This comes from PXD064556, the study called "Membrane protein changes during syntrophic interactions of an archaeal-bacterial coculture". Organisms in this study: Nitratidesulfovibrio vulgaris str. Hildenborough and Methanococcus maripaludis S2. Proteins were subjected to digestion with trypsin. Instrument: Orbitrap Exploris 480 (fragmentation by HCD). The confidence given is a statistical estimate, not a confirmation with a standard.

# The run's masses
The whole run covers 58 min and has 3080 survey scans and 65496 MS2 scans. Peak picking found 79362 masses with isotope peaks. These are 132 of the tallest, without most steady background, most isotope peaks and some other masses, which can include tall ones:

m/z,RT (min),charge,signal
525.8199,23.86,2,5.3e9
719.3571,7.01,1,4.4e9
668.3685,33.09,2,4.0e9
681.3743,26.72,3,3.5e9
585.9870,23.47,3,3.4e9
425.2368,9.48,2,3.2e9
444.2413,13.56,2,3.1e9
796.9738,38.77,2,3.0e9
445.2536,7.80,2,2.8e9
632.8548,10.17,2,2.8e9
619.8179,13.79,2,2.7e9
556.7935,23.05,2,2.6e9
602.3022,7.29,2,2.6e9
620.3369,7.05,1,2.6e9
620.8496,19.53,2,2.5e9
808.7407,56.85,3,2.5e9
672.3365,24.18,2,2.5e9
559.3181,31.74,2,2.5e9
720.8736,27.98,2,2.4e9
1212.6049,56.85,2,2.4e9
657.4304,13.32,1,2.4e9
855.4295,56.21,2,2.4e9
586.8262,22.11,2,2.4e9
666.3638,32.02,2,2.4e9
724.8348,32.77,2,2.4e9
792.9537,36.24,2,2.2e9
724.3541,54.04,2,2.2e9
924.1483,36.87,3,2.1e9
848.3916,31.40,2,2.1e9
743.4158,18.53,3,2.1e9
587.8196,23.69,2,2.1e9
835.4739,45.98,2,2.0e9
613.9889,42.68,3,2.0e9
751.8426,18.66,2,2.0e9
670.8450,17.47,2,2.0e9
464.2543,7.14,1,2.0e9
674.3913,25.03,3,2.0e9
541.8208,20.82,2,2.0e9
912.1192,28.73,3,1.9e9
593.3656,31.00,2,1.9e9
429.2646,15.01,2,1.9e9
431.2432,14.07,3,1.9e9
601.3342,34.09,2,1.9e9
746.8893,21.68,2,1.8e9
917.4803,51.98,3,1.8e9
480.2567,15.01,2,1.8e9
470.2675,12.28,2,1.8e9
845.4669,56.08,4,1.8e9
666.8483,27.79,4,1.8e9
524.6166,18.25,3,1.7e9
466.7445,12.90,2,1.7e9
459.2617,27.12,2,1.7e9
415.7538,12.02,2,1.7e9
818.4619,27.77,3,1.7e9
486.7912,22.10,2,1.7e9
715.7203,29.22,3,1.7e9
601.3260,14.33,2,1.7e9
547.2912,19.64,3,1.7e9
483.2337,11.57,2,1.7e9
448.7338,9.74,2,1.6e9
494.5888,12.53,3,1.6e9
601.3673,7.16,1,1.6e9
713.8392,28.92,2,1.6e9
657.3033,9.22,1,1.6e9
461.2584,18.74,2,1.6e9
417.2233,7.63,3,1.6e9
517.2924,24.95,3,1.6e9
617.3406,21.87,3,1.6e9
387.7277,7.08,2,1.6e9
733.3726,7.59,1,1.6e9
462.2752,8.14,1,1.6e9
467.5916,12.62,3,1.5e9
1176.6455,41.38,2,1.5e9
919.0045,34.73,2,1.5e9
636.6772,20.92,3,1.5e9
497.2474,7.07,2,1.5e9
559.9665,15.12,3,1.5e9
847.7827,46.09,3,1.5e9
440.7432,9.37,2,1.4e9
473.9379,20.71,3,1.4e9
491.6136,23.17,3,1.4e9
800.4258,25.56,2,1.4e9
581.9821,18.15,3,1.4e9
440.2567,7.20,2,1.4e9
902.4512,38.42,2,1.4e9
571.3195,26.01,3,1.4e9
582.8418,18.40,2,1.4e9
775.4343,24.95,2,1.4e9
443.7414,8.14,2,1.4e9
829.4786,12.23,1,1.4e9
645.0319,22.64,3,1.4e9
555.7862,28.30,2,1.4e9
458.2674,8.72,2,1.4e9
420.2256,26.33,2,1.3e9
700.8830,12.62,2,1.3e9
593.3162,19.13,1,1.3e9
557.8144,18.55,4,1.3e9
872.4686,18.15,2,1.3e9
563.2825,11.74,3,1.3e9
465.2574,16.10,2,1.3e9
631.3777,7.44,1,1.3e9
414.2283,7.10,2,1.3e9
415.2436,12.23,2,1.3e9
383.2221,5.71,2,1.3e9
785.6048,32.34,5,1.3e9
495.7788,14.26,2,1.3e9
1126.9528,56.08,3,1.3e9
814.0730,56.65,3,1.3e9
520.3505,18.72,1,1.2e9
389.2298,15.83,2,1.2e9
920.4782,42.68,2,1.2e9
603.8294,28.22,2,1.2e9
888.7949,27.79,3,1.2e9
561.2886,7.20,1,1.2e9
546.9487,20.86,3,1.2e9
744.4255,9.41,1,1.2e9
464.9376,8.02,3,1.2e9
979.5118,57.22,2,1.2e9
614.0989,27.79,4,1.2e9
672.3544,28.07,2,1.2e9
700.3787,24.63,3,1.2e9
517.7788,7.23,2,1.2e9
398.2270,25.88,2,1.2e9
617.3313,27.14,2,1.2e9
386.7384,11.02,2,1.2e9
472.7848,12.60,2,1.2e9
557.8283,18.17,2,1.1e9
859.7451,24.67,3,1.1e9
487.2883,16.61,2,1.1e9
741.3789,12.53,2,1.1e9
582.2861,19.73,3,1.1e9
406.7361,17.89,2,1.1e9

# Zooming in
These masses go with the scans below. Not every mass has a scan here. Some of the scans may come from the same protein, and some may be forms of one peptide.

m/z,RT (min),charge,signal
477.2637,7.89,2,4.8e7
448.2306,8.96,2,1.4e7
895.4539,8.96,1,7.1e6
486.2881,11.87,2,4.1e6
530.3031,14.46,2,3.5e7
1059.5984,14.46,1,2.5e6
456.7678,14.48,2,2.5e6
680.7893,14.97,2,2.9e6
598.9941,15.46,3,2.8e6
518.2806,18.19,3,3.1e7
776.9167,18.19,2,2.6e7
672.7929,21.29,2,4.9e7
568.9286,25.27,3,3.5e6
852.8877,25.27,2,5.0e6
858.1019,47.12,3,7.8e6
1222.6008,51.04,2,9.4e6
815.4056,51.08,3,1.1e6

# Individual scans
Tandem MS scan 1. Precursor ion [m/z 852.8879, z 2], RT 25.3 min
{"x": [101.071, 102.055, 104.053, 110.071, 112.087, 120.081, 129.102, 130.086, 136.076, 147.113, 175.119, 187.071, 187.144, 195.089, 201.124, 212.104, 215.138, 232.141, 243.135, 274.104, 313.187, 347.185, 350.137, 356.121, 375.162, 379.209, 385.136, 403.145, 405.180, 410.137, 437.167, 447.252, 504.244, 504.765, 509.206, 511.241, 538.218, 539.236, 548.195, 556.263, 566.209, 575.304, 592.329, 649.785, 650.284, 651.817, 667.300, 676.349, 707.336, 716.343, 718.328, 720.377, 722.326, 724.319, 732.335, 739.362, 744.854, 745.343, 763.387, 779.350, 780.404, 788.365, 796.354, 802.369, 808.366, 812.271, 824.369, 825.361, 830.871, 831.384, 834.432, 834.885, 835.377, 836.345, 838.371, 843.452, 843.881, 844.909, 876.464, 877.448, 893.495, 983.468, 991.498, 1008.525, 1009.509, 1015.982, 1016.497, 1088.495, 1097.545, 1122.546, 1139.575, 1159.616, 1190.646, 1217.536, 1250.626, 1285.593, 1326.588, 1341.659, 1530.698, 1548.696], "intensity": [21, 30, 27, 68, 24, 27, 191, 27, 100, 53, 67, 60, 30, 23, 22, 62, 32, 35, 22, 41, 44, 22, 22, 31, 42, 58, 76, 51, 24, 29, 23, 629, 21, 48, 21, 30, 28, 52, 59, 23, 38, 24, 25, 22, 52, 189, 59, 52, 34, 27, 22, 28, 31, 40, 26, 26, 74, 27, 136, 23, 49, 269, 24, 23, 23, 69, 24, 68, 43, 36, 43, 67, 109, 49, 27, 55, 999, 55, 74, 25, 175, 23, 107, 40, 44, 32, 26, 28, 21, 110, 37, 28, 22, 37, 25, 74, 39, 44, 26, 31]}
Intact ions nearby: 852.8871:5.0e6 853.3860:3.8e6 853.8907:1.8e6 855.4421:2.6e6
Proposed peptide: ESGEYMDLSTGRFGR (99%)
Protein: Replication protein A (rpa, Q6LYF9)
Annotated peaks: 102.055: a1+ | 104.053: M immonium | 112.087: R-NH3 immonium | 120.081: F immonium | 136.076: Y immonium | 175.119: y1+ | 187.071: GE internal | 201.124: LS internal | 232.141: y2+ | 274.104: b3+ | 350.137: GEY internal | 379.209: y3+ | 385.136: b4-H2O+ | 403.145: b4+ | 410.137: YMD internal | 437.167: SGEY internal | 447.252: y8++ | 504.765: y9++ | 538.218: a5+ | 548.195: b5-H2O+ | 566.209: b5+ | 575.304: y5-NH3+ | 592.329: y5+ | 651.817: y11++ | 676.349: y6-NH3+ | 707.336: y12-H2O++ | 716.343: y12++ | 744.854: y13++ | 763.387: y7-NH3+ | 779.350: y14-H2O++ | 780.404: y7+ | 788.365: y14++ | 812.271: b7+ | 843.881: prec-H2O++ | 876.464: y8-NH3+ | 893.495: y8+ | 991.498: y9-NH3+ | 1008.525: y9+ | 1122.546: y10-NH3+ | 1139.575: y10+ | 1285.593: y11-NH3+

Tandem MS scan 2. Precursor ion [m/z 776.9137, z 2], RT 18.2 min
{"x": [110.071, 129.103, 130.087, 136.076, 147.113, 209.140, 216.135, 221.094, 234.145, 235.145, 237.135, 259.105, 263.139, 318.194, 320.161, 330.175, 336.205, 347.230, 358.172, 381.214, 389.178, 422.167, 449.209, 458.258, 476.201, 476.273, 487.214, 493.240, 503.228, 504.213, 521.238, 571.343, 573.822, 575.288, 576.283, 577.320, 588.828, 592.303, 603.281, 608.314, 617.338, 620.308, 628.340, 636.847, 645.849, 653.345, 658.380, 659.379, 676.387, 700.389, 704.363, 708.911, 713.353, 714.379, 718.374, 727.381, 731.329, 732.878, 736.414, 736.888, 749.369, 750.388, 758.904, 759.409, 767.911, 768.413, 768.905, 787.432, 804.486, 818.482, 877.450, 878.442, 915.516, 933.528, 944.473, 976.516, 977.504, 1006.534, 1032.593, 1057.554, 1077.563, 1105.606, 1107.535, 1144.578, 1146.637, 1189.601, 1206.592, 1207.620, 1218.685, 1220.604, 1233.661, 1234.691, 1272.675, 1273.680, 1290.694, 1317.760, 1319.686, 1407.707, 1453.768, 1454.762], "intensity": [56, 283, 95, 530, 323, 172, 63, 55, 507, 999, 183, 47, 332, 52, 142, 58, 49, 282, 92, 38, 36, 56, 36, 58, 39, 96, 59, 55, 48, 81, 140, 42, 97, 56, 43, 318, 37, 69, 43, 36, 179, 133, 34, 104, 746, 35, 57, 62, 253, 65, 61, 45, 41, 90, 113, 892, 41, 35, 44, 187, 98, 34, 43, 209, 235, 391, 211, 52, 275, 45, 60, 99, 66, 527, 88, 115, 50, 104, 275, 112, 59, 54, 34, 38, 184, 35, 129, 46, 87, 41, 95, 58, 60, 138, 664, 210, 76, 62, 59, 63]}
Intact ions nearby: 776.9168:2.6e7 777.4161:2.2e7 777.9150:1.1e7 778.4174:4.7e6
Proposed peptide: VYGSNVEKVTELSK (99%)
Protein: Replication protein A (rpa, Q6LYF9)
Annotated peaks: 129.103: y1-H2O+ | 130.087: y1-NH3+ | 136.076: Y immonium | 147.113: y1+ | 216.135: y2-H2O+ | 221.094: YG internal | 234.145: y2+ | 235.145: a2+ | 259.105: GSN internal | 263.139: b2+ | 320.161: b3+ | 347.230: y3+ | 358.172: GSNV internal | 389.178: b4-H2O+ | 422.167: YGSN internal | 458.258: y4-H2O+ | 476.273: y4+ | 493.240: a5+ | 503.228: b5-H2O+ | 504.213: b5-NH3+ | 521.238: b5+ | 573.822: y10++ | 577.320: y5+ | 603.281: b6-NH3+ | 617.338: y11++ | 620.308: b6+ | 636.847: y12-H2O++ | 645.849: y12++ | 658.380: y6-H2O+ | 676.387: y6+ | 718.374: y13-H2O++ | 727.381: y13++ | 731.329: b7-H2O+ | 767.911: prec-H2O++ | 768.413: prec-NH3++ | 804.486: y7+ | 877.450: b8+ | 915.516: y8-H2O+ | 933.528: y8+ | 976.516: b9+ | 1032.593: y9+ | 1077.563: b10+ | 1146.637: y10+ | 1206.592: b11+ | 1233.661: y11+ | 1272.675: y12-H2O+ | 1273.680: y12-NH3+ | 1290.694: y12+ | 1319.686: b12+ | 1453.768: y13+ | 1454.762: y13+ 13C
Probably mixed in: HVVSANKGPLAVSFK [z=2] - 237.135: b2+ | 336.205: b3+ | 381.214: y3+ | 608.314: b6+ | 736.414: b7+ | 818.482: y8+ | 1218.685: y12+ | 1317.760: y13+

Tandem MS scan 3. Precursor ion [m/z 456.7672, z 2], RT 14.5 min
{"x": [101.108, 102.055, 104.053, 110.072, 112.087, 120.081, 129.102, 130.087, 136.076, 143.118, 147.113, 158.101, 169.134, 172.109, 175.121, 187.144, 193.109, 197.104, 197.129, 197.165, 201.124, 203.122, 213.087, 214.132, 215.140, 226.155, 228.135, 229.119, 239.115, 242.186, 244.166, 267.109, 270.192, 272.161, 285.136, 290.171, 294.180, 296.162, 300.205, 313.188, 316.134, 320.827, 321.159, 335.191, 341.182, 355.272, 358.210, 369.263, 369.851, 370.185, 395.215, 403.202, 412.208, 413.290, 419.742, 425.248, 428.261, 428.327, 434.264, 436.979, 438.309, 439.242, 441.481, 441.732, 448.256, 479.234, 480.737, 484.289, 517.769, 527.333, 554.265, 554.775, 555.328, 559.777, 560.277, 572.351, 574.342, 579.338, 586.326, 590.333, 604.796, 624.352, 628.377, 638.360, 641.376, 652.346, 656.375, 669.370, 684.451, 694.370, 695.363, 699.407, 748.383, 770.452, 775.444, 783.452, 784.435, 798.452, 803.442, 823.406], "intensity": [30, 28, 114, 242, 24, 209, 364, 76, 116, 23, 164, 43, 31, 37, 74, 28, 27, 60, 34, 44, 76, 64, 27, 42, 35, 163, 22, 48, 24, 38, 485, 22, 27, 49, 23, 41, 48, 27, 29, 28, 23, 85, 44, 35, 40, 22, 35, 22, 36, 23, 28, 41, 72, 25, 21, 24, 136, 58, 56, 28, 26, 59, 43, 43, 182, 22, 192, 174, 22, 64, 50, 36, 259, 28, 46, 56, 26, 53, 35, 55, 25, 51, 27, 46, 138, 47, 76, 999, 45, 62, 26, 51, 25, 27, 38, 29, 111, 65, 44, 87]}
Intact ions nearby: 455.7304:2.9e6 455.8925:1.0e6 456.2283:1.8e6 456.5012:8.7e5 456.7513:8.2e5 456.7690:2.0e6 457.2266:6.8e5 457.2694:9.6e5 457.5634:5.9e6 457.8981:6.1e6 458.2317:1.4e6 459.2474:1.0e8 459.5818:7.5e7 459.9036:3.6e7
Proposed peptide: GRIEVNPK (99%)
Protein: Replication protein A (rpa, Q6LYF9)
Annotated peaks: 101.108: K immonium | 102.055: E immonium | 112.087: R-NH3 immonium | 129.102: y1-H2O+ | 130.087: y1-NH3+ | 147.113: y1+ | 197.104: b2-NH3+ | 214.132: b2+ | 226.155: y2-H2O+ | 244.166: y2+ | 335.191: b6++ | 341.182: y3-NH3+ | 358.210: y3+ | 419.742: y7-NH3++ | 428.261: y7++ | 448.256: prec-NH3++ | 527.333: a5+ | 555.328: b5+ | 586.326: y5+ | 641.376: a6+ | 652.346: b6-NH3+ | 669.370: b6+ | 699.407: y6+

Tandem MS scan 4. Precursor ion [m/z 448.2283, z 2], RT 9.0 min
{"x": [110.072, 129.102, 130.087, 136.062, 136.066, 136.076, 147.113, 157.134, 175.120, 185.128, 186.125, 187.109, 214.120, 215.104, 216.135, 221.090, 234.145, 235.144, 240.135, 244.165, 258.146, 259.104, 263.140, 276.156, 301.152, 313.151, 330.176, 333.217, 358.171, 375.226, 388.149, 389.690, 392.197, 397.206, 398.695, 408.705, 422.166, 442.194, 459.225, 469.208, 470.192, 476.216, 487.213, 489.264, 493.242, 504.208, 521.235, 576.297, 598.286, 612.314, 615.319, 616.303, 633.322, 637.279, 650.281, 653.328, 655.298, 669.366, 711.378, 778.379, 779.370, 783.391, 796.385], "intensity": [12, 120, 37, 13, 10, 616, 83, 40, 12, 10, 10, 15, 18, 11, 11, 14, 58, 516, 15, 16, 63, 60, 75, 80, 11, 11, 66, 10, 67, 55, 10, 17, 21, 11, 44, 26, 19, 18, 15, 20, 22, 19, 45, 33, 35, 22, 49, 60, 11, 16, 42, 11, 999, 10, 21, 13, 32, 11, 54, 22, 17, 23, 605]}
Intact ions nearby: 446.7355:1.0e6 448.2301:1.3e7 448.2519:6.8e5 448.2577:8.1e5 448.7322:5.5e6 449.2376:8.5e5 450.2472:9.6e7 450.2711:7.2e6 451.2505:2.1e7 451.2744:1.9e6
Relative to scan 2, the neutral mass is about 657.37 Da lighter. The peaks in common include that scan's b2+, b5+ and y1+. Moved by the same mass: scan 2's y8+ to 276.156 (y2+ here), y9+ to 375.226 (y3+ here), y10+ to 489.264 (y4+ here), y11+ to 576.297 (y5+ here), y12+ to 633.322 (y6+ here).
Proposed peptide: VYGSNVEK (90%)
Protein: Replication protein A (rpa, Q6LYF9)
Annotated peaks: 129.102: y1-H2O+ | 130.087: y1-NH3+ | 136.076: Y immonium | 147.113: y1+ | 186.125: NV-CO internal | 214.120: NV internal | 221.090: YG internal | 235.144: a2+ | 258.146: y2-H2O+ | 259.104: GSN internal | 263.140: b2+ | 276.156: y2+ | 301.152: SNV internal | 358.171: GSNV internal | 375.226: y3+ | 389.690: y7-H2O++ | 398.695: y7++ | 422.166: YGSN internal | 489.264: y4+ | 493.242: a5+ | 504.208: b5-NH3+ | 521.235: b5+ | 576.297: y5+ | 615.319: y6-H2O+ | 616.303: y6-NH3+ | 633.322: y6+ | 778.379: y7-H2O+ | 796.385: y7+

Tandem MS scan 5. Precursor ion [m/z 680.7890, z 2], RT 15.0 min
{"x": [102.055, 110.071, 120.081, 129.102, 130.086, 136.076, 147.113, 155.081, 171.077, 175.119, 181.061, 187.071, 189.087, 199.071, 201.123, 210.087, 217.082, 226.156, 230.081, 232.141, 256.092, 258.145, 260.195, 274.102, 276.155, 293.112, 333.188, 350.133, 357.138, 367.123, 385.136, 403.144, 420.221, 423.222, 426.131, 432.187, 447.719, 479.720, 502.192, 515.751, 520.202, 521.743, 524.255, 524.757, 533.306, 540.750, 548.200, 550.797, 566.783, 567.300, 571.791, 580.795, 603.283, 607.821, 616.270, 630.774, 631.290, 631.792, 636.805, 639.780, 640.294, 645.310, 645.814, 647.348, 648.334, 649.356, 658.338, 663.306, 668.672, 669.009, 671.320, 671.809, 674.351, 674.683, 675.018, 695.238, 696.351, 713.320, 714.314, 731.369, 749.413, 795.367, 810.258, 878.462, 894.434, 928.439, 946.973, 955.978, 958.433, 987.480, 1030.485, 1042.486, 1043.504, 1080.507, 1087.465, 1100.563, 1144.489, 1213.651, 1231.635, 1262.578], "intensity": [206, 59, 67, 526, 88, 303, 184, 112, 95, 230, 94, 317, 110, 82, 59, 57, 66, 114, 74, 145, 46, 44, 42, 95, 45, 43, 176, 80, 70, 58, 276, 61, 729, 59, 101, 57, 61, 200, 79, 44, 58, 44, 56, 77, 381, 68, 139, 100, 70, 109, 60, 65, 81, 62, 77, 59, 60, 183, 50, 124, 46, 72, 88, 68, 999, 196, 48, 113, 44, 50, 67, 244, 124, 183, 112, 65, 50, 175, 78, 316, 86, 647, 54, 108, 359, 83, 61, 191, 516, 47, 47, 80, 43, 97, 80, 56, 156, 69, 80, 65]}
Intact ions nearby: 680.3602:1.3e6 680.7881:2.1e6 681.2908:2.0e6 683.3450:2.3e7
Relative to scan 1, this peptide measures about 344.20 Da lighter. The peaks in common include scan 1's b3+, b4+, y1+ and y2+. Shifted by that mass, divided by the ion's charge: that scan's y10+ to 795.367 (y7+ here), y11++ to 479.720 (y8++ here), y14++ to 616.270 (y11++ here).
Proposed peptide: ESGEYM[Oxidation]DLSTGR (99%)
Protein: Replication protein A (rpa, Q6LYF9)
Annotated peaks: 102.055: a1+ | 136.076: Y immonium | 175.119: y1+ | 187.071: GE internal | 189.087: a2+ | 199.071: b2-H2O+ | 201.123: LS internal | 217.082: b2+ | 232.141: y2+ | 256.092: b3-H2O+ | 274.102: b3+ | 293.112: EY internal | 333.188: y3+ | 350.133: GEY internal | 385.136: b4-H2O+ | 403.144: b4+ | 420.221: y4+ | 426.131: YM[Oxidation]D internal | 447.719: y8-CH4SO++ | 479.720: y8++ | 533.306: y5+ | 548.200: b5-H2O+ | 616.270: y11++ | 648.334: y6+ | 695.238: b6-H2O+ | 731.369: y7-CH4SO+ | 795.367: y7+ | 810.258: b7-H2O+ | 894.434: y8-CH4SO+ | 958.433: y8+ | 1087.465: y9+ | 1144.489: y10+

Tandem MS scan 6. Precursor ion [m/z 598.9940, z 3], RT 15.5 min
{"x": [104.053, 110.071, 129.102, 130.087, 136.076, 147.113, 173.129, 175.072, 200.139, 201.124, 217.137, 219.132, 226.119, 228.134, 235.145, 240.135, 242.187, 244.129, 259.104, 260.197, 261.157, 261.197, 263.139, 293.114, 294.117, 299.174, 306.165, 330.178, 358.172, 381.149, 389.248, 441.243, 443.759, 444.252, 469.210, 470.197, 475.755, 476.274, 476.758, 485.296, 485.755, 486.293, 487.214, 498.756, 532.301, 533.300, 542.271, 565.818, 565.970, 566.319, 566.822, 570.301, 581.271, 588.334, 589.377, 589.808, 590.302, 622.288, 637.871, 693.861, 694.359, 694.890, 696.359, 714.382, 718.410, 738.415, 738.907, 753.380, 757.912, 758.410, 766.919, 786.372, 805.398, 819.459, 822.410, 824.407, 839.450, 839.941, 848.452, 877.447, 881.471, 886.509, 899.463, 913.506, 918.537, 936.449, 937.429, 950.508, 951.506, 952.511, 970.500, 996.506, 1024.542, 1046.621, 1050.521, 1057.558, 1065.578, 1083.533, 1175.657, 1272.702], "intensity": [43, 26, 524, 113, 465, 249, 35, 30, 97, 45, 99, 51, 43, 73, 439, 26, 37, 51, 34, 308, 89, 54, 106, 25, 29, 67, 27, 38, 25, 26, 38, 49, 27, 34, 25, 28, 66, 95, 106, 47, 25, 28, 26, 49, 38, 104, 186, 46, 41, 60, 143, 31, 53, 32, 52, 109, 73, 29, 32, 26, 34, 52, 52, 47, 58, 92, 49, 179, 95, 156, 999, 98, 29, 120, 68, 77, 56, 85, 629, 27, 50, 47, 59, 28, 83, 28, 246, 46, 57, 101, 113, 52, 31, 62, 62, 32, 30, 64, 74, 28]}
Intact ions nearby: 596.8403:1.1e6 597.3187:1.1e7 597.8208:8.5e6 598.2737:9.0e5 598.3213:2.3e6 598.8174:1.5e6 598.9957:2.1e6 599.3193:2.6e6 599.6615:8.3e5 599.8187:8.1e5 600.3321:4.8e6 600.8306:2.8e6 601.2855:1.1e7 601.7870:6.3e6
Compared with scan 2, this peptide measures about 242.15 Da heavier. Recurring here: that scan's b2+, b8+ and y1+. Shifted by that mass: that scan's y3+ to 589.377 (y5+ here), y4+ to 718.410 (y6+ here), y5+ to 819.459 (y7+ here), y6+ to 918.537 (y8+ here), y7+ to 1046.621 (y9+ here).
Proposed peptide: VYGSNVEKVTELSKNK (99%)
Protein: Replication protein A (rpa, Q6LYF9)
Annotated peaks: 129.102: y1-H2O+ | 130.087: y1-NH3+ | 136.076: Y immonium | 147.113: y1+ | 173.129: VT-CO internal | 201.124: VT internal | 235.145: a2+ | 244.129: y2-NH3+ | 259.104: GSN internal | 261.157: y2+ | 263.139: b2+ | 330.178: SKN internal | 358.172: GSNV internal | 389.248: y3+ | 476.274: y4+ | 565.970: y15+++ | 588.334: y10++ | 589.377: y5+ | 637.871: y11++ | 694.890: y12++ | 718.410: y6+ | 738.415: y13++ | 757.912: y14-H2O++ | 758.410: y14-NH3++ | 766.919: y14++ | 819.459: y7+ | 839.450: y15-H2O++ | 839.941: y15-NH3++ | 848.452: y15++ | 877.447: b8+ | 918.537: y8+ | 1046.621: y9+ | 1175.657: y10+

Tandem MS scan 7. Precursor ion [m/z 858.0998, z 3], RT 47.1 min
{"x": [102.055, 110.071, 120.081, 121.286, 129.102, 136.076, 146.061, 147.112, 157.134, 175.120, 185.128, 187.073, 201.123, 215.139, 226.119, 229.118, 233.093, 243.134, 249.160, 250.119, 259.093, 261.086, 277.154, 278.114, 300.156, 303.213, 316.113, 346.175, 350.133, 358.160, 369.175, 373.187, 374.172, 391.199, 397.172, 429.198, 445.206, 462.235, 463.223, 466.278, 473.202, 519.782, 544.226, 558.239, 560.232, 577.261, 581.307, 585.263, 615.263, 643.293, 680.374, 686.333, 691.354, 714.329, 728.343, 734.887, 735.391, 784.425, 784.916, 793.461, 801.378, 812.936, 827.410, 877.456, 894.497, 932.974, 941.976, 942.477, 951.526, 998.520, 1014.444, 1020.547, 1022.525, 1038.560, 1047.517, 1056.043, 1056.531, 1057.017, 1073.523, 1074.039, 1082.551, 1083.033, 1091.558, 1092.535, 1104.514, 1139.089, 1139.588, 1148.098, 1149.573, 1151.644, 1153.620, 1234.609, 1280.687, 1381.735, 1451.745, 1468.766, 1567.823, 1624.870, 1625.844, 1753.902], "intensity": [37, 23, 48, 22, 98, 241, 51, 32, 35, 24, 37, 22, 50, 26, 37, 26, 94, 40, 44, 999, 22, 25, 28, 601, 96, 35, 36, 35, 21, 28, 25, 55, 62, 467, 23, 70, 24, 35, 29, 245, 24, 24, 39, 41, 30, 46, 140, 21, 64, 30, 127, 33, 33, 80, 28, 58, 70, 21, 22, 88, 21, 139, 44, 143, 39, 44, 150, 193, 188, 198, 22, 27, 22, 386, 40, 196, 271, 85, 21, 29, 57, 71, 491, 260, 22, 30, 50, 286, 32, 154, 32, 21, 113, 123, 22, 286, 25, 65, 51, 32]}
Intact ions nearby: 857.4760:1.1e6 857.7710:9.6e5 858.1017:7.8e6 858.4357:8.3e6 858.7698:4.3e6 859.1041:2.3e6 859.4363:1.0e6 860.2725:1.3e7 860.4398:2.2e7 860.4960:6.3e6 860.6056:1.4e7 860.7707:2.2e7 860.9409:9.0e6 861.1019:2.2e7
Proposed peptide: NYIADLEEGVSTEISGTIVDYRK (99%)
Protein: Replication protein A (rpa, Q6LYF9)
Annotated peaks: 102.055: E immonium | 129.102: y1-H2O+ | 136.076: Y immonium | 147.112: y1+ | 157.134: IA-CO internal | 185.128: IA internal | 187.073: AD internal | 201.123: IS internal | 215.139: TI internal | 229.118: DL internal | 243.134: LE internal | 249.160: YI-CO internal | 250.119: a2+ | 259.093: EE internal | 261.086: b2-NH3+ | 277.154: YI internal | 278.114: b2+ | 300.156: IAD internal | 303.213: y2+ | 316.113: EEG internal | 358.160: DLE internal | 373.187: b3-H2O+ | 374.172: b3-NH3+ | 391.199: b3+ | 429.198: ADLE internal | 445.206: b4-NH3+ | 462.235: b4+ | 463.223: YIAD internal | 466.278: y3+ | 519.782: y9++ | 560.232: b5-NH3+ | 577.261: b5+ | 581.307: y4+ | 680.374: y5+ | 734.887: y13++ | 735.391: y13++ 13C | 784.425: y14++ | 793.461: y6+ | 801.378: b7-H2O+ | 812.936: y15++ | 877.456: y16++ | 894.497: y7+ | 932.974: y17-H2O++ | 941.976: y17++ | 942.477: y17++ 13C | 951.526: y8+ | 998.520: y18++ | 1020.547: y9-H2O+ | 1038.560: y9+ | 1047.517: y19-NH3++ | 1056.043: y19++ | 1082.551: y20-H2O++ | 1083.033: y20-NH3++ | 1091.558: y20++ | 1104.514: b10+ | 1139.089: y21-H2O++ | 1139.588: y21-NH3++ | 1148.098: y21++ | 1151.644: y10+ | 1280.687: y11+ | 1381.735: y12+ | 1451.745: y13-NH3+ | 1468.766: y13+ | 1567.823: y14+ | 1624.870: y15+ | 1753.902: y16+

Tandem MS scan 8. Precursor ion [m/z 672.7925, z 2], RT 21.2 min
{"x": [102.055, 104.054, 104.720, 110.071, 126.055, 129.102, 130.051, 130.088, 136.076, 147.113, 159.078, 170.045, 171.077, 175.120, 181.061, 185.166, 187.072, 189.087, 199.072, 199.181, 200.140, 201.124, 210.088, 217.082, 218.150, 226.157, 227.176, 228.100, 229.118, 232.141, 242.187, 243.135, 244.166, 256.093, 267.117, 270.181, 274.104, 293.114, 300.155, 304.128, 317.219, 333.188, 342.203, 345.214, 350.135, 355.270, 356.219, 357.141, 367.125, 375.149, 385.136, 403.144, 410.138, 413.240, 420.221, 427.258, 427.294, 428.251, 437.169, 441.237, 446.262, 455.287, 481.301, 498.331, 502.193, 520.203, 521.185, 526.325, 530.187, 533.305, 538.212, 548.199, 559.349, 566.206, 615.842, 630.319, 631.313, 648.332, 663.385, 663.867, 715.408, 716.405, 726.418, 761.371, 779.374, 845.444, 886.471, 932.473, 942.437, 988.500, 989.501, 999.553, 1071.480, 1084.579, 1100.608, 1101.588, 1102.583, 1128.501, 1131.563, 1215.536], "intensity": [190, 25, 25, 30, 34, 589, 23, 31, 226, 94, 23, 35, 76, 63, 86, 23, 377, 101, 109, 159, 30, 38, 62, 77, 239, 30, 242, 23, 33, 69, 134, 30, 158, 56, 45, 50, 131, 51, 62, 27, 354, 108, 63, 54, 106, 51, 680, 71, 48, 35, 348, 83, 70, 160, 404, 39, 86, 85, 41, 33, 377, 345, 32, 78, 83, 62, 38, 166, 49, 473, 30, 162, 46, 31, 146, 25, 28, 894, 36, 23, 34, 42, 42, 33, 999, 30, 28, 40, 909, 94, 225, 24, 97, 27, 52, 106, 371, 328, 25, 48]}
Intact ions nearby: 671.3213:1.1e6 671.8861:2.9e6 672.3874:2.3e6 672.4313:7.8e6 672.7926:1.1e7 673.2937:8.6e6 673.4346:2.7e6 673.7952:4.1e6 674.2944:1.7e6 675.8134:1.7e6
Relative to scan 5, the neutral mass is about 15.99 Da lighter. Shared peaks include that scan's b3+, b4+, y1+, y2+, y3+, y4+, y5+ and y6+. Shifted by that mass: that scan's y7+ to 779.374, y8+ to 942.437, y9+ to 1071.480, y10+ to 1128.501.
Proposed peptide: ESGEYMDLSTGR (99%)
Protein: Replication protein A (rpa, Q6LYF9)
Annotated peaks: 102.055: a1+ | 104.054: M immonium | 136.076: Y immonium | 159.078: TG internal | 175.120: y1+ | 187.072: GE internal | 189.087: a2+ | 199.072: b2-H2O+ | 201.124: LS internal | 217.082: b2+ | 229.118: DL internal | 232.141: y2+ | 256.093: b3-H2O+ | 274.104: b3+ | 293.114: EY internal | 333.188: y3+ | 350.135: GEY internal | 375.149: a4+ | 385.136: b4-H2O+ | 403.144: b4+ | 410.138: YMD internal | 420.221: y4+ | 437.169: SGEY internal | 533.305: y5+ | 538.212: a5+ | 548.199: b5-H2O+ | 566.206: b5+ | 630.319: y6-H2O+ | 648.332: y6+ | 779.374: y7+ | 942.437: y8+ | 1071.480: y9+ | 1128.501: y10+ | 1215.536: y11+

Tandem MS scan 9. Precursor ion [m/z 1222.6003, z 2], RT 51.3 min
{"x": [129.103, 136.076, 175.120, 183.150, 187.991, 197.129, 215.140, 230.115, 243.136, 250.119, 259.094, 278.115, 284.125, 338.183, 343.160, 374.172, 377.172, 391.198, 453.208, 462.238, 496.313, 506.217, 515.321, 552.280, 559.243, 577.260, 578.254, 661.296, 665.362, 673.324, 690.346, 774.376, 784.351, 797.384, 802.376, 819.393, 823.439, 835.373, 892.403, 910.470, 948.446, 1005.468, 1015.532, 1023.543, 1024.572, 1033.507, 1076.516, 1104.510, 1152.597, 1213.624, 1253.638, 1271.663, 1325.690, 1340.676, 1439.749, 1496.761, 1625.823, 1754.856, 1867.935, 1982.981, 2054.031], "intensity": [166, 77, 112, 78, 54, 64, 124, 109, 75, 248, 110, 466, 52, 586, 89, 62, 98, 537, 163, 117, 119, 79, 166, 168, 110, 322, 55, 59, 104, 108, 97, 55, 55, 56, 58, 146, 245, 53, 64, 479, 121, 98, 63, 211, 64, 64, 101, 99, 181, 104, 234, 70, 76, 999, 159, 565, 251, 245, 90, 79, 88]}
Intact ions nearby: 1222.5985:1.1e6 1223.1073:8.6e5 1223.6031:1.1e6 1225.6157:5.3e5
Against scan 7, the neutral mass is about 128.09 Da lighter. Recurring here: scan 7's b2+, b3+, b4+, b5+ and b10+. Moved by the same mass: that scan's y2+ to 175.120 (y1+ here), y3+ to 338.183 (y2+ here), y4+ to 453.208 (y3+ here), y5+ to 552.280 (y4+ here), y6+ to 665.362 (y5+ here).
Proposed peptide: NYIADLEEGVSTEISGTIVDYR (99%)
Protein: Replication protein A (rpa, Q6LYF9)
Annotated peaks: 136.076: Y immonium | 175.120: y1+ | 197.129: TI-H2O internal | 215.140: TI internal | 243.136: LE internal | 250.119: a2+ | 259.094: EE internal | 278.115: b2+ | 338.183: y2+ | 374.172: b3-NH3+ | 391.198: b3+ | 453.208: y3+ | 462.238: b4+ | 552.280: y4+ | 559.243: b5-H2O+ | 577.260: b5+ | 665.362: y5+ | 673.324: b6-NH3+ | 690.346: b6+ | 802.376: b7-NH3+ | 819.393: b7+ | 823.439: y7+ | 910.470: y8+ | 948.446: b8+ | 1005.468: b9+ | 1023.543: y9+ | 1104.510: b10+ | 1152.597: y10+ | 1253.638: y11+ | 1340.676: y12+ | 1439.749: y13+ | 1496.761: y14+ | 1625.823: y15+ | 1754.856: y16+ | 1867.935: y17+ | 1982.981: y18+ | 2054.031: y19+

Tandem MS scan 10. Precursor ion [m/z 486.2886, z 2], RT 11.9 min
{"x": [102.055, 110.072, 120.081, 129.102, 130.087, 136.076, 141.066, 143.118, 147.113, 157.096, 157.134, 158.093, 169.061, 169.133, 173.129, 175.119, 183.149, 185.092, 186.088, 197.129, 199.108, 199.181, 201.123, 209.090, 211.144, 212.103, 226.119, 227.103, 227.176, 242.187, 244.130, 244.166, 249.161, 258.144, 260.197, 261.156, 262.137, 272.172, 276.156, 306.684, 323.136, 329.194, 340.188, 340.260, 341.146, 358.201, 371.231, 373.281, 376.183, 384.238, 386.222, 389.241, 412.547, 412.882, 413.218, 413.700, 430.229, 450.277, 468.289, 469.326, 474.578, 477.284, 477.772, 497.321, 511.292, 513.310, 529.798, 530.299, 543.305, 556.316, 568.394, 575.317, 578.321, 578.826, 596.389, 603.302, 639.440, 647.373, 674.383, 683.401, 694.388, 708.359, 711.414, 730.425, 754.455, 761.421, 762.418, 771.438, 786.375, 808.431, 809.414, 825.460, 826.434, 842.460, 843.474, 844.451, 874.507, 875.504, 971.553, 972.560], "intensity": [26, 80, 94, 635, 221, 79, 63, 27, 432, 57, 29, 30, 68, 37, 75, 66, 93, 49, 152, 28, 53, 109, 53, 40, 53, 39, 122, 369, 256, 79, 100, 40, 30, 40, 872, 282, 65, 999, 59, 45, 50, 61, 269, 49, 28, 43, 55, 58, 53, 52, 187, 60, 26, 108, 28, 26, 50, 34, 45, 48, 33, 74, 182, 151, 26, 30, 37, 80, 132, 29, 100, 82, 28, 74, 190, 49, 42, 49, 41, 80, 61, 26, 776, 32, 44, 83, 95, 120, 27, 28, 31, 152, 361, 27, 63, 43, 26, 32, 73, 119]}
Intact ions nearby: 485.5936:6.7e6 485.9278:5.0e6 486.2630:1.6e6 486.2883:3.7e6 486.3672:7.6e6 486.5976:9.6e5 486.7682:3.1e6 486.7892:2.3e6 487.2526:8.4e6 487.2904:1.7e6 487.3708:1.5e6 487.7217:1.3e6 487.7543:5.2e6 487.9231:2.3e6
Proposed peptide: RLNLVDNK (98%)
Protein: Replication protein A (rpa, Q6LYF9)
Annotated peaks: 129.102: y1-H2O+ | 130.087: y1-NH3+ | 147.113: y1+ | 244.130: y2-NH3+ | 249.161: b4++ | 261.156: y2+ | 376.183: y3+ | 384.238: b3+ | 469.326: a4+ | 477.284: prec-H2O++ | 477.772: prec-NH3++ | 497.321: b4+ | 568.394: a5+ | 596.389: b5+ | 694.388: b6-NH3+ | 711.414: b6+ | 808.431: b7-NH3+ | 825.460: b7+
Probably mixed in: ANNPSPINGKDSLK [z=3] - 186.088: b2+ | 260.197: y2+ | 647.373: y6+ | 761.421: y7+ | 874.507: y8+ | 971.553: y9+

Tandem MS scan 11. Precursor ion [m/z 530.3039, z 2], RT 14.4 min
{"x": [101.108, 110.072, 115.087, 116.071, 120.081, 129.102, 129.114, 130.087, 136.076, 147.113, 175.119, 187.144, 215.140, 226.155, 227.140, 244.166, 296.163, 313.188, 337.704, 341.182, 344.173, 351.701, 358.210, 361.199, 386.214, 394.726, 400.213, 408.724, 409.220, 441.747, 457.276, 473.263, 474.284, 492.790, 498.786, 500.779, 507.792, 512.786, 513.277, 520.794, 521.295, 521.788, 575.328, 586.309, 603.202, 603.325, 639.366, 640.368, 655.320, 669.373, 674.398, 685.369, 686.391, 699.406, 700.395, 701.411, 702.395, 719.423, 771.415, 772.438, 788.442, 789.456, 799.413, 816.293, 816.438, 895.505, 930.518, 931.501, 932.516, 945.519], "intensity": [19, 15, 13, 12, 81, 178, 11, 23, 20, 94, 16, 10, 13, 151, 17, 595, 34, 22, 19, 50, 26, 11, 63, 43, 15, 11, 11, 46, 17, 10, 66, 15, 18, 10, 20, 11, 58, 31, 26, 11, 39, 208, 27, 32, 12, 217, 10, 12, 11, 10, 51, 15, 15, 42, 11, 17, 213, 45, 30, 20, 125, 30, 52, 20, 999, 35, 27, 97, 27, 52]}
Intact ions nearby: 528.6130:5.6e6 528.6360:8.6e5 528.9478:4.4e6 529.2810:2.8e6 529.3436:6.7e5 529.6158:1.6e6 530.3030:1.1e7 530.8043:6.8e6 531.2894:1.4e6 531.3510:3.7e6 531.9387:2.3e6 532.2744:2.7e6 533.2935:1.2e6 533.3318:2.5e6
Against scan 3, this peptide measures about 147.07 Da heavier. The two peak together, so the shorter may have broken off the longer in the ion source. Shared peaks include scan 3's y1+, y2+, y3+ and y6+. Shifted by that mass, divided by the ion's charge: that scan's b2+ to 361.199 (b3+ here), b5+ to 702.395 (b6+ here), b6+ to 816.438 (b7+ here), b6++ to 408.724 (b7++ here).
Proposed peptide: FGRIEVNPK (99%)
Protein: Replication protein A (rpa, Q6LYF9)
Annotated peaks: 101.108: K immonium | 120.081: F immonium | 129.102: y1-H2O+ | 129.114: R immonium | 130.087: y1-NH3+ | 147.113: y1+ | 226.155: y2-H2O+ | 227.140: y2-NH3+ | 244.166: y2+ | 341.182: y3-NH3+ | 344.173: b3-NH3+ | 351.701: b6++ | 358.210: y3+ | 361.199: b3+ | 400.213: b7-NH3++ | 408.724: b7++ | 457.276: y4+ | 474.284: b4+ | 521.295: prec-H2O++ | 521.788: prec-NH3++ | 575.328: a5+ | 603.325: b5+ | 674.398: a6+ | 685.369: b6-NH3+ | 699.406: y6+ | 702.395: b6+ | 788.442: a7+ | 799.413: b7-NH3+ | 816.438: b7+ | 895.505: y8-NH3+

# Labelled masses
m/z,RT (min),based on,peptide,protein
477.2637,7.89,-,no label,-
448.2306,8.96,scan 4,VYGSNVEK,rpa
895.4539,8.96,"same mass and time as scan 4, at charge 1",VYGSNVEK,rpa
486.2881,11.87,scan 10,RLNLVDNK,rpa
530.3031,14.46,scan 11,FGRIEVNPK,rpa
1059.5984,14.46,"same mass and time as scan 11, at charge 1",FGRIEVNPK,rpa
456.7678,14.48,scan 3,GRIEVNPK,rpa
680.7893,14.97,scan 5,ESGEYM[Oxidation]DLSTGR,rpa
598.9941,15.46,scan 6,VYGSNVEKVTELSKNK,rpa
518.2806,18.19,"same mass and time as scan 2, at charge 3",VYGSNVEKVTELSK,rpa
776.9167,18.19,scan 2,VYGSNVEKVTELSK,rpa
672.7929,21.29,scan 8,ESGEYMDLSTGR,rpa
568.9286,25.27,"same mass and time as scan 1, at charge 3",ESGEYMDLSTGRFGR,rpa
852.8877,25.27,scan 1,ESGEYMDLSTGRFGR,rpa
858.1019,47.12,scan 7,NYIADLEEGVSTEISGTIVDYRK,rpa
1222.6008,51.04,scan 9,NYIADLEEGVSTEISGTIVDYR,rpa
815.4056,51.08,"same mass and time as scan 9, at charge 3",NYIADLEEGVSTEISGTIVDYR,rpa

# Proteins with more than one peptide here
- Scans 1, 2, 3, 4, 5, 6, 7, 8, 9, 10 and 11: 10 peptides of Replication protein A (rpa, Q6LYF9). These scans cover residues 471-491, 500-522, 536-543 and 575-590 of its 642 residues.